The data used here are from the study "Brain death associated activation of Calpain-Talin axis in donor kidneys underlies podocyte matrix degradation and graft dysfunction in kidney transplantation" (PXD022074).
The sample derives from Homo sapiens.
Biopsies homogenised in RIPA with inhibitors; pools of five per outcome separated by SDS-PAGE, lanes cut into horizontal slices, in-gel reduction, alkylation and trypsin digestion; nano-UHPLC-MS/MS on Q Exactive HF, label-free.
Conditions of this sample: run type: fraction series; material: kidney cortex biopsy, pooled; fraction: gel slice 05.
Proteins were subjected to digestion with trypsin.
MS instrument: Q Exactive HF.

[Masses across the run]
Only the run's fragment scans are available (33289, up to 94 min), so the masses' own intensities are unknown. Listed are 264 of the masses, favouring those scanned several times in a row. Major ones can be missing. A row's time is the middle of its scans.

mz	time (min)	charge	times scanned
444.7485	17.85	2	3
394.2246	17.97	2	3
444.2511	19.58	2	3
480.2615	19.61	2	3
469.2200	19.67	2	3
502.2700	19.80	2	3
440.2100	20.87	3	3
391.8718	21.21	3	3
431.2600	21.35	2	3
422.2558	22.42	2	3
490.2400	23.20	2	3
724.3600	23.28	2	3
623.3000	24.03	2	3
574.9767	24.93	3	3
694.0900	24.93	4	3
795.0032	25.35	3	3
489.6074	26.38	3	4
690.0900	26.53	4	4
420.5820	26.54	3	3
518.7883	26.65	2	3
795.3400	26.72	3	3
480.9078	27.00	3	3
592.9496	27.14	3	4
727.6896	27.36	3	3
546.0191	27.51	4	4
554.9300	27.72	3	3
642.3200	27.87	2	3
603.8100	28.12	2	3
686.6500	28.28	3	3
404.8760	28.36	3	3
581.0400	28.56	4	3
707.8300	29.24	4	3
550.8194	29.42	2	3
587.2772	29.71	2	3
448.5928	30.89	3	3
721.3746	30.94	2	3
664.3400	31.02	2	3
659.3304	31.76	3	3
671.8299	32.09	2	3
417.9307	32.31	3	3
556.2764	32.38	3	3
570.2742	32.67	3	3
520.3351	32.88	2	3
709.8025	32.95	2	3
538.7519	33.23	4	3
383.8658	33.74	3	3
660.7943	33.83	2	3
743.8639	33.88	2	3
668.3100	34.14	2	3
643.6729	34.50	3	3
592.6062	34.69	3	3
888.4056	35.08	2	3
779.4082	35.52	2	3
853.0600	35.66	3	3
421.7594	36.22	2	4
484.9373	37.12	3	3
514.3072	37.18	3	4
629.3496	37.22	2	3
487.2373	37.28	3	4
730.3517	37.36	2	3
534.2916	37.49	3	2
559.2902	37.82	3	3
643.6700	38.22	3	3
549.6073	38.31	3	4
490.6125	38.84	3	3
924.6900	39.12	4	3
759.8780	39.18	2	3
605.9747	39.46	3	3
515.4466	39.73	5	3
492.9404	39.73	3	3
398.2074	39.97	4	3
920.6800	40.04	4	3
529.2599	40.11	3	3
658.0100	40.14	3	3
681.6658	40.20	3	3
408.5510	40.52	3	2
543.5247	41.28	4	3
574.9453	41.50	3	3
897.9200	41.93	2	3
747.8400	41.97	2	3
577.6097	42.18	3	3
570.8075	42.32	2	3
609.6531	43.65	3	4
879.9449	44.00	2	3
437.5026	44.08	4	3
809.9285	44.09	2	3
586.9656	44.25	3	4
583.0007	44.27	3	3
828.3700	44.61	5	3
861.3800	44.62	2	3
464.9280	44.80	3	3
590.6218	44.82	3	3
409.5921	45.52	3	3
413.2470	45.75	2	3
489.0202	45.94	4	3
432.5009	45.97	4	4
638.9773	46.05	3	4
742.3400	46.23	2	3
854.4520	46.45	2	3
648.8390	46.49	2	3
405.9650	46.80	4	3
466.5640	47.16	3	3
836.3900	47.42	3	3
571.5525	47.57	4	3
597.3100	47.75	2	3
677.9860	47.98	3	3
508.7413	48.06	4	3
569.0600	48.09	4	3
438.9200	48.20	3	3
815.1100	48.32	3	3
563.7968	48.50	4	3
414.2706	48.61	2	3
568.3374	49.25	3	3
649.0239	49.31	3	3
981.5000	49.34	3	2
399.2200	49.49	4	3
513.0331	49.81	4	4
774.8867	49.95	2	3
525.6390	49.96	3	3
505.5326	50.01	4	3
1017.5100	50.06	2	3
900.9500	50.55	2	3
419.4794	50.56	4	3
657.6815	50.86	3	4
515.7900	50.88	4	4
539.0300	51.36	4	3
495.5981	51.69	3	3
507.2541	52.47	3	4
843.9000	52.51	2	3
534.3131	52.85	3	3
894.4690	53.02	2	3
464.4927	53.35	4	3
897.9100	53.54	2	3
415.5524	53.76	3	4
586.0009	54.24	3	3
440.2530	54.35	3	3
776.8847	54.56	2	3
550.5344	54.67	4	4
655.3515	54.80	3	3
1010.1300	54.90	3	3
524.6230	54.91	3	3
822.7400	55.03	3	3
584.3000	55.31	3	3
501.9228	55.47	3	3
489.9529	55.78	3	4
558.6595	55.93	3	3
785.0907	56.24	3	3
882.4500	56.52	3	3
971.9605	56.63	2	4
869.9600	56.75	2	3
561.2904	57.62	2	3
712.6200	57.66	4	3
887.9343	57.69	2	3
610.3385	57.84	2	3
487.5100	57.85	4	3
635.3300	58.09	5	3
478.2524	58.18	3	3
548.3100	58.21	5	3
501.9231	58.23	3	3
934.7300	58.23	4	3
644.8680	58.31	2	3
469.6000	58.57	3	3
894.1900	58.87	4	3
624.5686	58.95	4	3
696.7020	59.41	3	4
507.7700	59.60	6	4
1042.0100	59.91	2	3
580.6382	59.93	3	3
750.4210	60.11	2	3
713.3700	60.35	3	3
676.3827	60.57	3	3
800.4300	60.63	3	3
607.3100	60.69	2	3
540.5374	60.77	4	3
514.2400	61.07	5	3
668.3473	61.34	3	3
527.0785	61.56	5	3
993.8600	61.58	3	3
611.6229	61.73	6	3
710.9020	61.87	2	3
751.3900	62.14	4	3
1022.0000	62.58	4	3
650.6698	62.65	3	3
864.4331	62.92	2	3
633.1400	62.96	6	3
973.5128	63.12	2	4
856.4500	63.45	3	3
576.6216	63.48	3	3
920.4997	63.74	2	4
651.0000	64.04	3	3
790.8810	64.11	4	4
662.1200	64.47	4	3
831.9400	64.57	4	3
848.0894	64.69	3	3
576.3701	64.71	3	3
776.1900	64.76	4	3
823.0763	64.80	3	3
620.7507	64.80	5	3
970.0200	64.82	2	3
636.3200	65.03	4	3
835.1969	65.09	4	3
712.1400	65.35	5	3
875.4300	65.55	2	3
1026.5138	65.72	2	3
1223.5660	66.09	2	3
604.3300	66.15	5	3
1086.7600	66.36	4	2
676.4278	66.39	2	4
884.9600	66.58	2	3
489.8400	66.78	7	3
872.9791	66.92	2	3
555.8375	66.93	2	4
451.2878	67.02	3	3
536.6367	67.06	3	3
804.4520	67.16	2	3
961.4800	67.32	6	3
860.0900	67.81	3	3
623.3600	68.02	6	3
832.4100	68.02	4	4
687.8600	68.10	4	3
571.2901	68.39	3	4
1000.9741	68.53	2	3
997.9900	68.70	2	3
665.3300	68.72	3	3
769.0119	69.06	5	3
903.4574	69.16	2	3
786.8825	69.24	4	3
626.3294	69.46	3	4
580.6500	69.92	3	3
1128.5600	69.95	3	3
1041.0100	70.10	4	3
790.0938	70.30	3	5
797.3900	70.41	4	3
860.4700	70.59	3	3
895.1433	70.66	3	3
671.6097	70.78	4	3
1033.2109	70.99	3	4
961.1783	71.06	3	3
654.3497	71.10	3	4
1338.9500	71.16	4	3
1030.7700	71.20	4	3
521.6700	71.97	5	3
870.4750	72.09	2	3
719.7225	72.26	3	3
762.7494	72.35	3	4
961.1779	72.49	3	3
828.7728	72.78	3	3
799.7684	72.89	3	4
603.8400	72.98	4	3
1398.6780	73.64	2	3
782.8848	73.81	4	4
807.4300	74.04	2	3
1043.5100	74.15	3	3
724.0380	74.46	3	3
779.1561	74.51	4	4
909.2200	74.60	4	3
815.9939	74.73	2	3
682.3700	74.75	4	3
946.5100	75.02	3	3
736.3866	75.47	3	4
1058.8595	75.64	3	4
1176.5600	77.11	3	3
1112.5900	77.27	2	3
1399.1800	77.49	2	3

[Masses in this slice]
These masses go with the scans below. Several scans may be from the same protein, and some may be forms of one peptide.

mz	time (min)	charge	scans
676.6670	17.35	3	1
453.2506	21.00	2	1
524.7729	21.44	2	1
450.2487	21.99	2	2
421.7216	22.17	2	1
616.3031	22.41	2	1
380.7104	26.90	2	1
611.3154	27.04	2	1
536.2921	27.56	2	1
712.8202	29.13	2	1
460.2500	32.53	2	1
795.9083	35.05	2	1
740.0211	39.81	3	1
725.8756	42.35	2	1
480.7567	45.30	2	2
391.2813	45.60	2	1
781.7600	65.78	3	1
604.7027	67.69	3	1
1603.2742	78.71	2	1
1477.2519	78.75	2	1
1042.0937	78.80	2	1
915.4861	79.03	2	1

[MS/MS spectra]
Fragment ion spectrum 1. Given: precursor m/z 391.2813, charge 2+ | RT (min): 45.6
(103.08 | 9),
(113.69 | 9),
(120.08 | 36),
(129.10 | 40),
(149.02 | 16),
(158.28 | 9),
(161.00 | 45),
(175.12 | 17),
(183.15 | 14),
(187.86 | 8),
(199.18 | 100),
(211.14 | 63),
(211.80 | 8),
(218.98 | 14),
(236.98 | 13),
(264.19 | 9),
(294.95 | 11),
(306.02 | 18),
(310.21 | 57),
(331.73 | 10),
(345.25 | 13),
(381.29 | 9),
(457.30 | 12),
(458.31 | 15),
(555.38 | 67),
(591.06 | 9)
Marked peaks: -
ID: no peptide assigned

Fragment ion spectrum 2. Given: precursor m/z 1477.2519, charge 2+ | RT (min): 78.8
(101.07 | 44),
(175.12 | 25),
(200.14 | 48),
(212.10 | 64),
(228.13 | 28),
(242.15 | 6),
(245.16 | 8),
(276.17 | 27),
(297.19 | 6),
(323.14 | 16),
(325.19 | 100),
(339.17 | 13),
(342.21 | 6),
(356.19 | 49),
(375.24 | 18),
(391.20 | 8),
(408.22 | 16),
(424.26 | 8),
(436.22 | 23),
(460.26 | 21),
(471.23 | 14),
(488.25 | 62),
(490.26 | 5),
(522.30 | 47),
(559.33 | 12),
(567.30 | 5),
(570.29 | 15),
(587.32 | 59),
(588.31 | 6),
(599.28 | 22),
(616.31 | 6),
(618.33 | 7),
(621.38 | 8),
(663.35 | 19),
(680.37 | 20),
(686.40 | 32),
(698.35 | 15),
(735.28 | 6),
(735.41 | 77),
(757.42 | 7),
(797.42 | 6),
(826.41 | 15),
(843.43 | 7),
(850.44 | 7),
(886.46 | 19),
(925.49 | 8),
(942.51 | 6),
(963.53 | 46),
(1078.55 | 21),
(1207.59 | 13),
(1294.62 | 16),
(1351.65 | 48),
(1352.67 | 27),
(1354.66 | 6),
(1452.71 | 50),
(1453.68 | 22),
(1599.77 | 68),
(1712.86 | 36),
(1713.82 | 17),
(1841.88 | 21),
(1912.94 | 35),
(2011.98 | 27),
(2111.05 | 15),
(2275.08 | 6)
Marked peaks:
| m/z | ion |
|---|---|
| 101.07 | Q immonium |
| 175.12 | y1 |
| 200.14 | a2 |
| 212.10 | internal PN |
| 228.13 | b2 |
| 242.15 | internal LQ |
| 276.17 | y2 |
| 325.19 | internal PNL |
| 339.17 | b3-NH3 |
| 356.19 | b3 |
| 375.24 | y3 |
| 391.20 | internal NLY |
| 436.22 | b4-NH3 |
| 460.26 | internal NVFV |
| 488.25 | internal PNLY |
| 490.26 | internal NLYV |
| 522.30 | y4 |
| 567.30 | b5 |
| 587.32 | internal PNLYV |
| 621.38 | y5 |
| 663.35 | b6-NH3 |
| 680.37 | b6 |
| 735.41 | y6 |
| 826.41 | b7-NH3 |
| 843.43 | b7 |
| 850.44 | y7 |
| 925.49 | b8-NH3 |
| 942.51 | b8 |
| 963.53 | y8 |
| 1078.55 | y9 |
| 1207.59 | y10 |
| 1294.62 | y11 |
| 1351.65 | y12 |
| 1354.66 | y24-H2O++ |
| 1452.71 | y13 |
| 1599.77 | y14 |
| 1712.86 | y15 |
| 1841.88 | y16 |
| 1912.94 | y17 |
| 2011.98 | y18 |
| 2111.05 | y19 |
ID: NLQPNLYVVAELFTGSEDLDNVFVTR (confident, 99%)
Protein: Glycogen debranching enzyme (AGL, P35573)

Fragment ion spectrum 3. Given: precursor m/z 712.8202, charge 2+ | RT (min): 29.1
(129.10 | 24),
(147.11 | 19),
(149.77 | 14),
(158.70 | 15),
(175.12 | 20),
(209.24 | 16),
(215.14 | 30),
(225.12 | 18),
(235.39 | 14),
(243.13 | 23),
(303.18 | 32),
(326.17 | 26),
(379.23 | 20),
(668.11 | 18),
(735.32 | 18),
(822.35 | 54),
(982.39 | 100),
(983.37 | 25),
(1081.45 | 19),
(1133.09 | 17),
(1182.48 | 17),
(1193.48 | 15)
Marked peaks:
| m/z | ion |
|---|---|
| 175.12 | y1 |
| 215.14 | a2 |
| 225.12 | b2-H2O |
| 243.13 | b2 |
| 303.18 | y2 |
| 326.17 | b3-H2O |
| 735.32 | y6 |
| 822.35 | y7 |
| 982.39 | y8 |
| 1081.45 | y9 |
ID: ELTVC(cam)SSSEEQR (confident, 99%)
Protein: Rho guanine nucleotide exchange factor 28 (ARHGEF28, Q8N1W1)

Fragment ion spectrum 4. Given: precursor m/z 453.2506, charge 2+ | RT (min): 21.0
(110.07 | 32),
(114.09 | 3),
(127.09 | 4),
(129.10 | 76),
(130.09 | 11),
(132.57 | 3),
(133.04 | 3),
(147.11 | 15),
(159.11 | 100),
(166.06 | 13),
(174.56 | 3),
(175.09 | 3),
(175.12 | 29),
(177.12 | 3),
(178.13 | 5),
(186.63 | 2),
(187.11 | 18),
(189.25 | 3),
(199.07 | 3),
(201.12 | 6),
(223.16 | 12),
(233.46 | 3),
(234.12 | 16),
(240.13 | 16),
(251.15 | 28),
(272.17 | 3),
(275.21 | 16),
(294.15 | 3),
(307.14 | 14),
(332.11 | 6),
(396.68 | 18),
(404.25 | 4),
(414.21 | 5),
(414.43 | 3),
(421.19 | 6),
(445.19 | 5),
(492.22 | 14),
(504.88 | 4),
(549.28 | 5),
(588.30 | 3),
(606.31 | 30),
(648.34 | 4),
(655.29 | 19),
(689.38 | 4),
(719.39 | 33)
Marked peaks:
| m/z | ion |
|---|---|
| 129.10 | y1-H2O |
| 130.09 | y1-NH3 |
| 147.11 | y1 |
| 159.11 | a2 |
| 187.11 | b2 |
| 275.21 | y2 |
| 332.11 | internal SDE |
| 404.25 | y3 |
| 445.19 | internal ISDE |
| 588.30 | y5-H2O |
| 606.31 | y5 |
| 719.39 | y6 |
ID: SVISDEKK (confident, 98%)
Protein: Synemin (SYNM, O15061)

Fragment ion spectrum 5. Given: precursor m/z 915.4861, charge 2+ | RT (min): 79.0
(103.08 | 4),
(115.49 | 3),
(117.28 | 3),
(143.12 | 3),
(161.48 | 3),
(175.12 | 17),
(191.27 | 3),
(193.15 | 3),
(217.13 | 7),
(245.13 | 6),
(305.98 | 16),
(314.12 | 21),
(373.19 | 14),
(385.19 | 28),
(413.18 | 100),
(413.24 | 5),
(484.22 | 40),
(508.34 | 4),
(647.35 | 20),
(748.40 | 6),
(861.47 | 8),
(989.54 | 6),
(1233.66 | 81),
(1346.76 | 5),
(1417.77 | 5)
Marked peaks:
| m/z | ion |
|---|---|
| 175.12 | y1 |
| 217.13 | internal PF-CO |
| 245.13 | internal PF |
| 314.12 | b3 |
| 373.19 | internal PFQ |
| 385.19 | a4 |
| 413.18 | b4 |
| 484.22 | b5 |
| 647.35 | y5 |
| 748.40 | y6 |
| 861.47 | y7 |
| 989.54 | y8 |
| 1233.66 | y10 |
| 1346.76 | y11 |
| 1417.77 | y12 |
ID: C(pyrocam)VAVALPFQLTPFLDR (likely, 70%)
Protein: HEAT repeat-containing protein 5B (HEATR5B, Q9P2D3), if the peptide is right

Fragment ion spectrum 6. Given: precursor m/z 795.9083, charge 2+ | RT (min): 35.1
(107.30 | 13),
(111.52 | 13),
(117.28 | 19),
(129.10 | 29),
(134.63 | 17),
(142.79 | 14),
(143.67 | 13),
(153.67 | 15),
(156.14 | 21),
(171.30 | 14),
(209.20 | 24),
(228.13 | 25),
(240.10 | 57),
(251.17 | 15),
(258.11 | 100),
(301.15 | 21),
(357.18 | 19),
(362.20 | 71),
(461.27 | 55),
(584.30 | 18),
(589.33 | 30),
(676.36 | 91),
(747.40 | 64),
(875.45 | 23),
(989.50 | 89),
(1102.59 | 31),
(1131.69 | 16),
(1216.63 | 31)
Marked peaks:
| m/z | ion |
|---|---|
| 129.10 | y1-H2O |
| 228.13 | internal NL |
| 258.11 | b3-H2O |
| 301.15 | internal SVN |
| 357.18 | b4-H2O |
| 362.20 | y4 |
| 461.27 | y5 |
| 584.30 | b6-H2O |
| 589.33 | y7 |
| 676.36 | y8 |
| 747.40 | y9 |
| 875.45 | y10 |
| 989.50 | y11 |
| 1102.59 | y12 |
| 1216.63 | y13 |
ID: STSVNLNQASGAVGSAK (confident, 99%)
Protein: HEAT repeat-containing protein 5B (HEATR5B, Q9P2D3)

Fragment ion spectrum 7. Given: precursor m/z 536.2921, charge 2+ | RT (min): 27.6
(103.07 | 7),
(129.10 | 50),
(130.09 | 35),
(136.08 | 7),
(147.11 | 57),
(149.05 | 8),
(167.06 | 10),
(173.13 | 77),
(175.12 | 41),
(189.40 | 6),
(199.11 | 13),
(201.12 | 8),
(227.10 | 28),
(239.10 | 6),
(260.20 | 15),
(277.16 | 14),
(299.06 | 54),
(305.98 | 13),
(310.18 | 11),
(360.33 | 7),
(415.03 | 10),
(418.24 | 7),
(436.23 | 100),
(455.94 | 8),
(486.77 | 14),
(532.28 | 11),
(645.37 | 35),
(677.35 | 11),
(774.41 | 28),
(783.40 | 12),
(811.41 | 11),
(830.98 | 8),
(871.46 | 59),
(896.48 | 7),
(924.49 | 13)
Marked peaks:
| m/z | ion |
|---|---|
| 173.13 | a2 |
| 175.12 | y1 |
| 199.11 | internal PE-CO |
| 201.12 | b2 |
| 227.10 | internal PE |
| 418.24 | y3 |
| 436.23 | y7++ |
| 532.28 | y4 |
| 645.37 | y5 |
| 774.41 | y6 |
| 871.46 | y7 |
ID: SLPEINKDR (confident, 99%)
Protein: HEAT repeat-containing protein 5B (HEATR5B, Q9P2D3)

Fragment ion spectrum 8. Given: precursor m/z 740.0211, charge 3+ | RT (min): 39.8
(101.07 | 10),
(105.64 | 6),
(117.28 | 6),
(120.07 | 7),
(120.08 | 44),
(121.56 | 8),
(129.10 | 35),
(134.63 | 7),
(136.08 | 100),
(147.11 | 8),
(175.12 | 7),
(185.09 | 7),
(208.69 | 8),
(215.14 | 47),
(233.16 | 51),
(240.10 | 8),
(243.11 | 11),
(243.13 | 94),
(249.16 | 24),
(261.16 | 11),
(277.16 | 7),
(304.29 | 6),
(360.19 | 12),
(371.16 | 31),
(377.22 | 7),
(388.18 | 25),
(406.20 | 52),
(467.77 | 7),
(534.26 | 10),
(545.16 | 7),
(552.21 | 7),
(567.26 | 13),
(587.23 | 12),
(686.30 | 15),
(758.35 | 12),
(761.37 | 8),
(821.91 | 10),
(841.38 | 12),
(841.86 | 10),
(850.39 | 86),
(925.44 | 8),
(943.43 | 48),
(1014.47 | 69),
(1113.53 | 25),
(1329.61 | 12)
Marked peaks:
| m/z | ion |
|---|---|
| 101.07 | Q immonium |
| 136.08 | Y immonium |
| 175.12 | y1 |
| 185.09 | internal PS |
| 215.14 | a2 |
| 243.13 | b2 |
| 360.19 | y3 |
| 371.16 | internal PSGE |
| 388.18 | b3-H2O |
| 406.20 | b3 |
| 534.26 | y5 |
| 587.23 | internal PSGESE |
| 758.35 | y7 |
| 841.38 | y18-H2O++ |
| 841.86 | y18-NH3++ |
| 850.39 | y18++ |
| 925.44 | y10-H2O |
| 943.43 | y10 |
| 1014.47 | y11 |
| 1113.53 | y12 |
| 1329.61 | y14 |
ID: ELYIPSGESEVAGGASHSSGQR (confident, 99%)
Protein: Synemin (SYNM, O15061)

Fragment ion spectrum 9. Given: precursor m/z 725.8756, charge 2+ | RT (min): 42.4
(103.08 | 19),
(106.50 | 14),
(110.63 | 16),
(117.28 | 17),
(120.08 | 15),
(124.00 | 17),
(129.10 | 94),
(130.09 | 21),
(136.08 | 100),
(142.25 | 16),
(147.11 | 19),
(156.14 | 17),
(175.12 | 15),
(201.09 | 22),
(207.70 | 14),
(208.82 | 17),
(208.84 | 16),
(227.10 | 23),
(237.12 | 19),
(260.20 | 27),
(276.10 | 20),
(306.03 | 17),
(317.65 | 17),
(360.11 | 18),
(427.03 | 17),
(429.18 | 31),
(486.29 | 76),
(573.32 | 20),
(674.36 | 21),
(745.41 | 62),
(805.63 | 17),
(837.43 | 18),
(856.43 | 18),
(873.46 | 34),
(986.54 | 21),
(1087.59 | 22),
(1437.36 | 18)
Marked peaks:
| m/z | ion |
|---|---|
| 129.10 | y1-H2O |
| 130.09 | y1-NH3 |
| 136.08 | Y immonium |
| 147.11 | y1 |
| 201.09 | b2 |
| 227.10 | internal PE |
| 260.20 | y2 |
| 486.29 | y4 |
| 573.32 | y5 |
| 674.36 | y6 |
| 745.41 | y7 |
| 856.43 | y8-NH3 |
| 873.46 | y8 |
| 986.54 | y9 |
| 1087.59 | y10 |
ID: EAYTLQATSPEIK (confident, 99%)
Protein: Rho guanine nucleotide exchange factor 40 (ARHGEF40, Q8TER5)

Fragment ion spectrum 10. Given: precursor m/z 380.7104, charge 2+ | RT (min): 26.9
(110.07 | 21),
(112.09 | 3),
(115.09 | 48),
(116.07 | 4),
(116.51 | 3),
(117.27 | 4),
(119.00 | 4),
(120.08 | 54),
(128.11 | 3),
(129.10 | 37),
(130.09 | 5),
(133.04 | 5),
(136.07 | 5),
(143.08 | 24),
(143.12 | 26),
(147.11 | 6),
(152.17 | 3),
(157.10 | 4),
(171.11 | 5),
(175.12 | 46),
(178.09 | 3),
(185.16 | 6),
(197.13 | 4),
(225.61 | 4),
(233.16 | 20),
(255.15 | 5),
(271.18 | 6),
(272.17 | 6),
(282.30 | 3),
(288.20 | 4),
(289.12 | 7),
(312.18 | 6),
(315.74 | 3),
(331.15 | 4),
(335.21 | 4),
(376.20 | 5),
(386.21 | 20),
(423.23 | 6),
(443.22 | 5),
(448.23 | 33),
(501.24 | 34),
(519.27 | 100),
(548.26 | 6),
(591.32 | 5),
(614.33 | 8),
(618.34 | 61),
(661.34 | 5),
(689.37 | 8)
Marked peaks:
| m/z | ion |
|---|---|
| 112.09 | R-NH3 immonium |
| 115.09 | a2 |
| 133.04 | C(cam) immonium |
| 143.08 | b2 |
| 143.12 | internal AV-CO |
| 171.11 | internal AV |
| 175.12 | y1 |
| 271.18 | y2-NH3 |
| 288.20 | y2 |
| 448.23 | y3 |
| 519.27 | y4 |
| 618.34 | y5 |
ID: AAVAC(cam)LR (confident, 99%)
Protein: HEAT repeat-containing protein 5B (HEATR5B, Q9P2D3)

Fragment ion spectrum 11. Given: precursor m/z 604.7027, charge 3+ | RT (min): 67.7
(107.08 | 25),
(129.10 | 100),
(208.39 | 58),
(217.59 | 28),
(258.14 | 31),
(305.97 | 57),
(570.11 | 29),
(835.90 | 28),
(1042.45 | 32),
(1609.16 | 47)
Marked peaks:
| m/z | ion |
|---|---|
| 258.14 | b2 |
ID: KELGSALLSLLGDLKVR (possible, 45%)
Protein: RNA-binding protein 44 (RBM44, Q6ZP01), if the peptide is right

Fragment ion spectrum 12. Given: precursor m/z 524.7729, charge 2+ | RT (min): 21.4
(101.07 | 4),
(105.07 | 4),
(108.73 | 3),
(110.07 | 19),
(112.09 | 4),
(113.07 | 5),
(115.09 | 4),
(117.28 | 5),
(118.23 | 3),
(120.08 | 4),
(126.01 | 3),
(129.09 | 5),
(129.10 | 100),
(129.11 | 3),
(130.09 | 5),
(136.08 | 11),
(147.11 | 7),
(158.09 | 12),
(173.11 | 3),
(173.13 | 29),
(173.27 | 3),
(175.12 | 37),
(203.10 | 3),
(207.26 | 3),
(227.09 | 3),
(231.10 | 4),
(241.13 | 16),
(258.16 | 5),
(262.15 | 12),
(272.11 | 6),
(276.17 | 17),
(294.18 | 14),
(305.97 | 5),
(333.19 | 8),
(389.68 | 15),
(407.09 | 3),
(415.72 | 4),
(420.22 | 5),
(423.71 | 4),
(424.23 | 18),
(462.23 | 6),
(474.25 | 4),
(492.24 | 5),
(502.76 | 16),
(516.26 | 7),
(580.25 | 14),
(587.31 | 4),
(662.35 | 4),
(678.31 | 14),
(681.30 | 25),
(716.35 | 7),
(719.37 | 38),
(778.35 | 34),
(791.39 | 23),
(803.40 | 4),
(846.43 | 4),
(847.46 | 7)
Marked peaks:
| m/z | ion |
|---|---|
| 112.09 | R-NH3 immonium |
| 129.11 | R immonium |
| 158.09 | y1-NH3 |
| 175.12 | y1 |
| 241.13 | b2-NH3 |
| 258.16 | b2 |
| 333.19 | y3 |
| 462.23 | y4 |
| 474.25 | y8++ |
| 516.26 | p-NH3++ |
| 587.31 | b5 |
| 678.31 | y6 |
| 716.35 | b6 |
| 791.39 | y7 |
| 803.40 | b7 |
ID: TRLSEESAR (confident, 99%)
Protein: HEAT repeat-containing protein 5B (HEATR5B, Q9P2D3)

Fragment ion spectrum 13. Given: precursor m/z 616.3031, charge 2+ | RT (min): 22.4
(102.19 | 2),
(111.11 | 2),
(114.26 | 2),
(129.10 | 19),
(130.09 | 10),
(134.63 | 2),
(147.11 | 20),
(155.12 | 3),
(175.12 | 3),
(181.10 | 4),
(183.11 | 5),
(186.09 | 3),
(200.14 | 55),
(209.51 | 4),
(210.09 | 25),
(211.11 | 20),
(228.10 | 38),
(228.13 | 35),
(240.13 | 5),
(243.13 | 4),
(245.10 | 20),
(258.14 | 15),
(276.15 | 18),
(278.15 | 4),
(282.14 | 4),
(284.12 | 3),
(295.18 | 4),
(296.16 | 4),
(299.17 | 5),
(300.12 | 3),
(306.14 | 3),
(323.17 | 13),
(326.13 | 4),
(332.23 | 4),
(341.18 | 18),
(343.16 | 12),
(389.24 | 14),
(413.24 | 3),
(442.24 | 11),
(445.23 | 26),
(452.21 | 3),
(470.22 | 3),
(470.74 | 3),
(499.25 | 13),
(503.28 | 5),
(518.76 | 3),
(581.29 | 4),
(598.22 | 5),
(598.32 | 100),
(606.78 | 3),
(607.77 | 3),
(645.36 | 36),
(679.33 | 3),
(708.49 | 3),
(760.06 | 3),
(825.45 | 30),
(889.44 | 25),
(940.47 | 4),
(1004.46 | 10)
Marked peaks:
| m/z | ion |
|---|---|
| 129.10 | y1-H2O |
| 130.09 | y1-NH3 |
| 147.11 | y1 |
| 200.14 | a2 |
| 211.11 | b2-NH3 |
| 228.13 | b2 |
| 326.13 | b3-NH3 |
| 332.23 | y3 |
| 343.16 | b3 |
| 445.23 | y8++ |
| 499.25 | internal PSEGK |
| 645.36 | y6 |
| 825.45 | y8-CH4SO |
| 889.44 | y8 |
| 940.47 | y9-CH4SO |
| 1004.46 | y9 |
ID: NLDPM(ox)PSEGKK (confident, 99%)
Protein: Glucose-6-phosphate exchanger SLC37A4 (SLC37A4, O43826)

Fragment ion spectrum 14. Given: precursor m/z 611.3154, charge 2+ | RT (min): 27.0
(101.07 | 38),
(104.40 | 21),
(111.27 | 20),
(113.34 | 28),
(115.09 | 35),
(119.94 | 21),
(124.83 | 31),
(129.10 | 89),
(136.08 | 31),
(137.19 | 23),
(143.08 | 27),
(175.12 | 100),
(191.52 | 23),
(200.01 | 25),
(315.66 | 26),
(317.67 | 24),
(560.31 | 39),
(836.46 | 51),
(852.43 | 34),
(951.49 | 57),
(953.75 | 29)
Marked peaks:
| m/z | ion |
|---|---|
| 101.07 | Q immonium |
| 115.09 | a2 |
| 136.08 | Y immonium |
| 143.08 | b2 |
| 175.12 | y1 |
| 560.31 | y4 |
| 836.46 | y6 |
| 951.49 | y7 |
ID: AAQDYLQEKR (confident, 99%)
Protein: HEAT repeat-containing protein 5B (HEATR5B, Q9P2D3)

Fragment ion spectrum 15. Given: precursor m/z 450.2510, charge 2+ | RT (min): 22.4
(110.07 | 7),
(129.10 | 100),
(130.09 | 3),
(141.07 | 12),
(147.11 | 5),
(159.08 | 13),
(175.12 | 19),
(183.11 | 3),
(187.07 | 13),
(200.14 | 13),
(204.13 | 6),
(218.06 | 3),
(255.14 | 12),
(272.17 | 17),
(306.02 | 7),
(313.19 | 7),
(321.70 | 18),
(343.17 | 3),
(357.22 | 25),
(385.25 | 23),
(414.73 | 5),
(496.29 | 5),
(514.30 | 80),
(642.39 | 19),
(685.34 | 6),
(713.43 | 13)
Marked peaks:
| m/z | ion |
|---|---|
| 159.08 | a2 |
| 175.12 | y1 |
| 187.07 | b2 |
| 200.14 | internal AK |
| 255.14 | y2-NH3 |
| 272.17 | y2 |
| 313.19 | y5-NH3++ |
| 321.70 | y5++ |
| 357.22 | y6++ |
| 385.25 | y3 |
| 414.73 | y7++ |
| 496.29 | y4-H2O |
| 514.30 | y4 |
| 642.39 | y5 |
| 713.43 | y6 |
ID: ADAKEIPR (confident, 99%)
Protein: Rho-associated protein kinase 2 (ROCK2, O75116)

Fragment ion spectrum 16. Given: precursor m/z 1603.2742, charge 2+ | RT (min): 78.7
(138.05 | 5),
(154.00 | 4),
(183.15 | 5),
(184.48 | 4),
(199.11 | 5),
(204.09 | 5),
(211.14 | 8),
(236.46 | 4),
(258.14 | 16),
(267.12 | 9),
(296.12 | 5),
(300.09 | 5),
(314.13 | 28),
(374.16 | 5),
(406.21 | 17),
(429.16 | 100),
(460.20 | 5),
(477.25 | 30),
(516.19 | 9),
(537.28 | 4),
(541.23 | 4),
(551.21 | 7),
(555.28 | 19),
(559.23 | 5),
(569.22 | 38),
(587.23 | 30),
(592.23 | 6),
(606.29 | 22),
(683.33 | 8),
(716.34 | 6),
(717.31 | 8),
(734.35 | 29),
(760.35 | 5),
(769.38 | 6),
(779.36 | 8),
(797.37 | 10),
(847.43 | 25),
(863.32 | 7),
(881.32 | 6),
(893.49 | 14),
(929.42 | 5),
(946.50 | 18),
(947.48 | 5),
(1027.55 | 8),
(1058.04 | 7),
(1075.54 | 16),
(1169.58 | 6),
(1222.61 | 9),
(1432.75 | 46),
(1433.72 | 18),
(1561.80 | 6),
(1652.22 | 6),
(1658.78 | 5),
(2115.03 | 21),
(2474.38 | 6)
Marked peaks:
| m/z | ion |
|---|---|
| 258.14 | y2-NH3 |
| 267.12 | a2 |
| 296.12 | internal PTD-H2O |
| 314.13 | internal PTD |
| 406.21 | y3 |
| 429.16 | internal PTDD |
| 477.25 | y4 |
| 516.19 | internal PTDDS |
| 555.28 | internal PAGTLD |
| 587.23 | internal PTDDSA |
| 606.29 | y5 |
| 716.34 | y6-H2O |
| 717.31 | y6-NH3 |
| 734.35 | y6 |
| 847.43 | y7 |
| 863.32 | b8-H2O |
| 881.32 | b8 |
| 946.50 | y8 |
| 1058.04 | y19++ |
| 1075.54 | y9 |
| 1222.61 | y10 |
| 1432.75 | y12 |
| 1658.78 | y14-NH3 |
ID: MYPTDDSAPLPAGTLDQPLFEVIQEAMQK (probable, 90%)
Protein: Glycogen debranching enzyme (AGL, P35573)

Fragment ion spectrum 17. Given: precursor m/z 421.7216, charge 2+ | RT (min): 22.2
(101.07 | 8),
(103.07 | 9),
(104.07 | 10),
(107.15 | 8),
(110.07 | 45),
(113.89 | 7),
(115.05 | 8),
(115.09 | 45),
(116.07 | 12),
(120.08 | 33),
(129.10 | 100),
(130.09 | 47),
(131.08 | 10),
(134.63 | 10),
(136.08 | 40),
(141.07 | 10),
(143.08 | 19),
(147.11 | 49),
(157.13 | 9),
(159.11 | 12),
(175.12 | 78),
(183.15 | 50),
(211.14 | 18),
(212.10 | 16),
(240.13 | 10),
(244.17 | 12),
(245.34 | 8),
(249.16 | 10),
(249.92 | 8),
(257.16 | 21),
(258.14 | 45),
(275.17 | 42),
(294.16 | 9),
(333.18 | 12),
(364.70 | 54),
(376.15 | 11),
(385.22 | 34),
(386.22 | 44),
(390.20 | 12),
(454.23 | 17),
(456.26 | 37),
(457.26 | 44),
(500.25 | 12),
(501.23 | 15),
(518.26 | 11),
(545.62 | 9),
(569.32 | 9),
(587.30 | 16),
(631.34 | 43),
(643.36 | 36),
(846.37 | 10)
Marked peaks:
| m/z | ion |
|---|---|
| 101.07 | Q immonium |
| 115.05 | b2 |
| 129.10 | y1-H2O |
| 130.09 | y1-NH3 |
| 147.11 | y1 |
| 212.10 | b3 |
| 257.16 | y2-H2O |
| 258.14 | y2-NH3 |
| 275.17 | y2 |
| 364.70 | y6++ |
| 390.20 | y3 |
| 454.23 | internal PLQD |
| 500.25 | y4-H2O |
| 501.23 | y4-NH3 |
| 518.26 | y4 |
| 631.34 | y5 |
ID: GGPLQDQK (confident, 99%)
Protein: Rho guanine nucleotide exchange factor 28 (ARHGEF28, Q8N1W1)

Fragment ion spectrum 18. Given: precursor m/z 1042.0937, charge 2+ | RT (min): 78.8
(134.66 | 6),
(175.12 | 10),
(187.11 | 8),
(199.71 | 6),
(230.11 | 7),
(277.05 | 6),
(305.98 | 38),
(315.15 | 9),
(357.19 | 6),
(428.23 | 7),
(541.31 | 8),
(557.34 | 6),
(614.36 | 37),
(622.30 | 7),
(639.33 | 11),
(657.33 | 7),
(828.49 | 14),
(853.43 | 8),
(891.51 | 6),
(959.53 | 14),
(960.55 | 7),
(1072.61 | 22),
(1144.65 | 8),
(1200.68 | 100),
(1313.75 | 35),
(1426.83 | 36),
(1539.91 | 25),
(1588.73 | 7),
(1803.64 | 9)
Marked peaks:
| m/z | ion |
|---|---|
| 175.12 | y1 |
| 187.11 | internal SV |
| 230.11 | b2 |
| 315.15 | internal AGW |
| 357.19 | internal GWL |
| 428.23 | internal AGWL |
| 557.34 | y5 |
| 614.36 | y6 |
| 639.33 | b6-H2O |
| 657.33 | b6 |
| 828.49 | y8 |
| 959.53 | y9 |
| 1072.61 | y10 |
| 1200.68 | y12 |
| 1313.75 | y13 |
| 1426.83 | y14 |
| 1539.91 | y15 |
ID: TQAGWLLLGALMTLGPSVVR (confident, 99%)
Protein: HEAT repeat-containing protein 5B (HEATR5B, Q9P2D3)

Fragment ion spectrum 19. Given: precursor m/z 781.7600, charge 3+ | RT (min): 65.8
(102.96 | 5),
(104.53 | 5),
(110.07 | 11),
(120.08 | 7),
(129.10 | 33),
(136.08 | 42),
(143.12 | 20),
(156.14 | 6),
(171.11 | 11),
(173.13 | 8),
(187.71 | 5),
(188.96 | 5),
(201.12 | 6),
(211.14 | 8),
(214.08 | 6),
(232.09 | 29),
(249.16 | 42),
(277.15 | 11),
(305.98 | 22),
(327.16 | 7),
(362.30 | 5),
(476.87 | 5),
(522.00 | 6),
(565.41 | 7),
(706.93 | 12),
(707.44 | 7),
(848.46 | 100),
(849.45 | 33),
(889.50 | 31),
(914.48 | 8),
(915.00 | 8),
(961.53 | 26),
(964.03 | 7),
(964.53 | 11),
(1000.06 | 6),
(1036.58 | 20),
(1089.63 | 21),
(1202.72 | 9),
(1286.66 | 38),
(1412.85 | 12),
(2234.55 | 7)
Marked peaks:
| m/z | ion |
|---|---|
| 120.08 | F immonium |
| 214.08 | b3-H2O |
| 232.09 | b3 |
| 327.16 | b4-H2O |
| 706.93 | y13++ |
| 848.46 | y8 |
| 914.48 | y17++ |
| 961.53 | y9 |
| 964.03 | y18++ |
| 964.53 | y18++ isotope |
| 1089.63 | y10 |
| 1202.72 | y11 |
| 1412.85 | y13 |
ID: SGSLAVDNADPILKIPFASLASR with an M+1 precursor (possible, 40%); SGSLAVDN(deam)ADPILKIPFASLASR (possible, 40%)
The extra dalton could be deamidation or an isotope peak.
Protein: Glycogen debranching enzyme (AGL, P35573)

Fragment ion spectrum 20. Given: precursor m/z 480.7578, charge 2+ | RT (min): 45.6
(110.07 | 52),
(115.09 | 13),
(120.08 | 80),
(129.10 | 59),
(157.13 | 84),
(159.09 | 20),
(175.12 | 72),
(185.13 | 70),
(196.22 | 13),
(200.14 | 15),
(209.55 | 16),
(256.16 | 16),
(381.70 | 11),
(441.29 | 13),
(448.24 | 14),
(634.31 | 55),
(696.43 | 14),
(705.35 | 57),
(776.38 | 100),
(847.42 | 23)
Marked peaks:
| m/z | ion |
|---|---|
| 157.13 | a2 |
| 159.09 | W immonium |
| 175.12 | y1 |
| 185.13 | b2 |
| 256.16 | b3 |
| 448.24 | y3 |
| 634.31 | y4 |
| 705.35 | y5 |
| 776.38 | y6 |
| 847.42 | y7 |
ID: LAAAWC(cam)LR (confident, 99%)
Protein: HEAT repeat-containing protein 5B (HEATR5B, Q9P2D3)

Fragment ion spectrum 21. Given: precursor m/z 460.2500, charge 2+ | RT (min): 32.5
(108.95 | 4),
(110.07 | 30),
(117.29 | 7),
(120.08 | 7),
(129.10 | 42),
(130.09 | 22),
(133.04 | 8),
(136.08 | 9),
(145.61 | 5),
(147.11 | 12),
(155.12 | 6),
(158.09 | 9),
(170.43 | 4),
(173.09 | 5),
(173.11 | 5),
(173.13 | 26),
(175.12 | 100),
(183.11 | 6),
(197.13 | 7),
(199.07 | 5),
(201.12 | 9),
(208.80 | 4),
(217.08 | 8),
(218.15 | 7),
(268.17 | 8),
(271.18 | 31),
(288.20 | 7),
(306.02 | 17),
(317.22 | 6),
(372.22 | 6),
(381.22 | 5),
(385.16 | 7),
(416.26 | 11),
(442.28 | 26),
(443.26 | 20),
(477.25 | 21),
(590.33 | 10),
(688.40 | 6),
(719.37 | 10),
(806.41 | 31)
Marked peaks:
| m/z | ion |
|---|---|
| 129.10 | y1-H2O |
| 130.09 | y1-NH3 |
| 133.04 | C(cam) immonium |
| 147.11 | y1 |
| 173.13 | a2 |
| 183.11 | b2-H2O |
| 201.12 | b2 |
| 218.15 | y2 |
| 317.22 | y3 |
| 477.25 | y4 |
| 590.33 | y5 |
| 719.37 | y6 |
| 806.41 | y7 |
ID: LSEIC(cam)VAK (confident, 99%)
Protein: E3 ubiquitin-protein ligase listerin (LTN1, O94822)

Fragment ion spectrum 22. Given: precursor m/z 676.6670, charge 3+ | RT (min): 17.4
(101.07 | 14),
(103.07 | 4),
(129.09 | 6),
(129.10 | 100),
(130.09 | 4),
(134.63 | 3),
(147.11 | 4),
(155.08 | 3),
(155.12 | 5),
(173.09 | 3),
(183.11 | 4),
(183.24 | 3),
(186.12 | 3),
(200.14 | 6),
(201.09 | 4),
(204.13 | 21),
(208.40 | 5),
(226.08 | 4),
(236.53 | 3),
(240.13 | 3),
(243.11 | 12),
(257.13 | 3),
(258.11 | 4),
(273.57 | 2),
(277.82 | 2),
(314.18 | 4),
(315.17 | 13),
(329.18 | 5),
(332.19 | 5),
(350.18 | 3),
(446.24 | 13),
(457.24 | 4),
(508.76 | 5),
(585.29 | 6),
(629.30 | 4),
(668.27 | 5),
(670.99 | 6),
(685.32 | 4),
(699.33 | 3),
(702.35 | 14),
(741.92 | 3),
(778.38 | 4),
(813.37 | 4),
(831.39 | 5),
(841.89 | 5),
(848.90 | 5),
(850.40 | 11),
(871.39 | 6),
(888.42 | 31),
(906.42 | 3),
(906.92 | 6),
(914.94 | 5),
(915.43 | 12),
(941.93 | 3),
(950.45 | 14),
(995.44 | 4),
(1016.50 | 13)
Marked peaks:
| m/z | ion |
|---|---|
| 101.07 | Q immonium |
| 129.10 | y1-H2O |
| 130.09 | y1-NH3 |
| 147.11 | y1 |
| 173.09 | internal AE-CO |
| 183.11 | b2-NH3 |
| 186.12 | y2-H2O |
| 200.14 | b2 |
| 201.09 | internal AE |
| 204.13 | y2 |
| 243.11 | internal QN |
| 257.13 | internal GAQ |
| 258.11 | internal AEG |
| 314.18 | y3-H2O |
| 315.17 | y3-NH3 |
| 329.18 | b3 |
| 332.19 | y3 |
| 350.18 | b7++ |
| 446.24 | y4 |
| 457.24 | b5 |
| 508.76 | y10++ |
| 585.29 | b6 |
| 670.99 | p-NH3+++ |
| 685.32 | y7-NH3 |
| 699.33 | b7 |
| 702.35 | y7 |
| 813.37 | y8-H2O |
| 831.39 | y8 |
| 841.89 | y17-NH3++ |
| 848.90 | b17++ |
| 850.40 | y17++ |
| 871.39 | y9-NH3 |
| 888.42 | y9 |
| 906.42 | y18-NH3++ |
| 906.92 | y18-NH3++ isotope |
| 914.94 | y18++ |
| 941.93 | y19-NH3++ |
| 950.45 | y19++ |
| 995.44 | b10-NH3 |
| 1016.50 | y10 |
ID: KAEGAQNQGQKGEGAQNQGK (confident, 99%)
Protein: Ribosome-binding protein 1 (RRBP1, Q9P2E9)

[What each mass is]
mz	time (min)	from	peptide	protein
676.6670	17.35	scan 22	KAEGAQNQGQKGEGAQNQGK	RRBP1
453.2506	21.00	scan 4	SVISDEKK	SYNM
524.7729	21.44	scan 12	TRLSEESAR	HEATR5B
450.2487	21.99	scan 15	ADAKEIPR	ROCK2
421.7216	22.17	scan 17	GGPLQDQK	ARHGEF28
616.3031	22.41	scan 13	NLDPM(ox)PSEGKK	SLC37A4
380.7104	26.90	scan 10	AAVAC(cam)LR	HEATR5B
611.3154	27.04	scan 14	AAQDYLQEKR	HEATR5B
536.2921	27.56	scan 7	SLPEINKDR	HEATR5B
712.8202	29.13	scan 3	ELTVC(cam)SSSEEQR	ARHGEF28
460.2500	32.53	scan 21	LSEIC(cam)VAK	LTN1
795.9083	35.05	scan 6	STSVNLNQASGAVGSAK	HEATR5B
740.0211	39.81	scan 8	ELYIPSGESEVAGGASHSSGQR	SYNM
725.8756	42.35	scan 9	EAYTLQATSPEIK	ARHGEF40
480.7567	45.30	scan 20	LAAAWC(cam)LR	HEATR5B
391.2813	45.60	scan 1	unknown	-
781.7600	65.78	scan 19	SGSLAVDNADPILKIPFASLASR with an M+1 precursor (uncertain)	AGL
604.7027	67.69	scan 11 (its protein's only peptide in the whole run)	KELGSALLSLLGDLKVR (only a guess)	RBM44, if the peptide is right (rests on one peptide)
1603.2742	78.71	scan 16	MYPTDDSAPLPAGTLDQPLFEVIQEAMQK	AGL
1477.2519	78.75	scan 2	NLQPNLYVVAELFTGSEDLDNVFVTR	AGL
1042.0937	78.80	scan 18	TQAGWLLLGALMTLGPSVVR	HEATR5B
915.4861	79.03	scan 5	C(pyrocam)VAVALPFQLTPFLDR (uncertain)	HEATR5B, if the peptide is right

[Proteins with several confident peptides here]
- Scans 2, 16 and 19: 3 peptides of Glycogen debranching enzyme (AGL, P35573). These scans cover residues 545-570, 876-898 and 1182-1210 of its 1532 residues.
- Scans 3 and 17: 2 peptides of Rho guanine nucleotide exchange factor 28 (ARHGEF28, Q8N1W1). These scans cover residues 574-585 and 1419-1426 of its 1705 residues.
- Scans 4 and 8: 2 peptides of Synemin (SYNM, O15061). These scans cover residues 1072-1093 and 1540-1547 of its 1565 residues.
- Scans 6, 7, 10, 12, 14, 18 and 20: 7 peptides of HEAT repeat-containing protein 5B (HEATR5B, Q9P2D3). These scans cover residues 463-470, 552-571, 1085-1091, 1562-1587, 1671-1680 and 1745-1753 of its 2071 residues. Scan 5 may belong here too.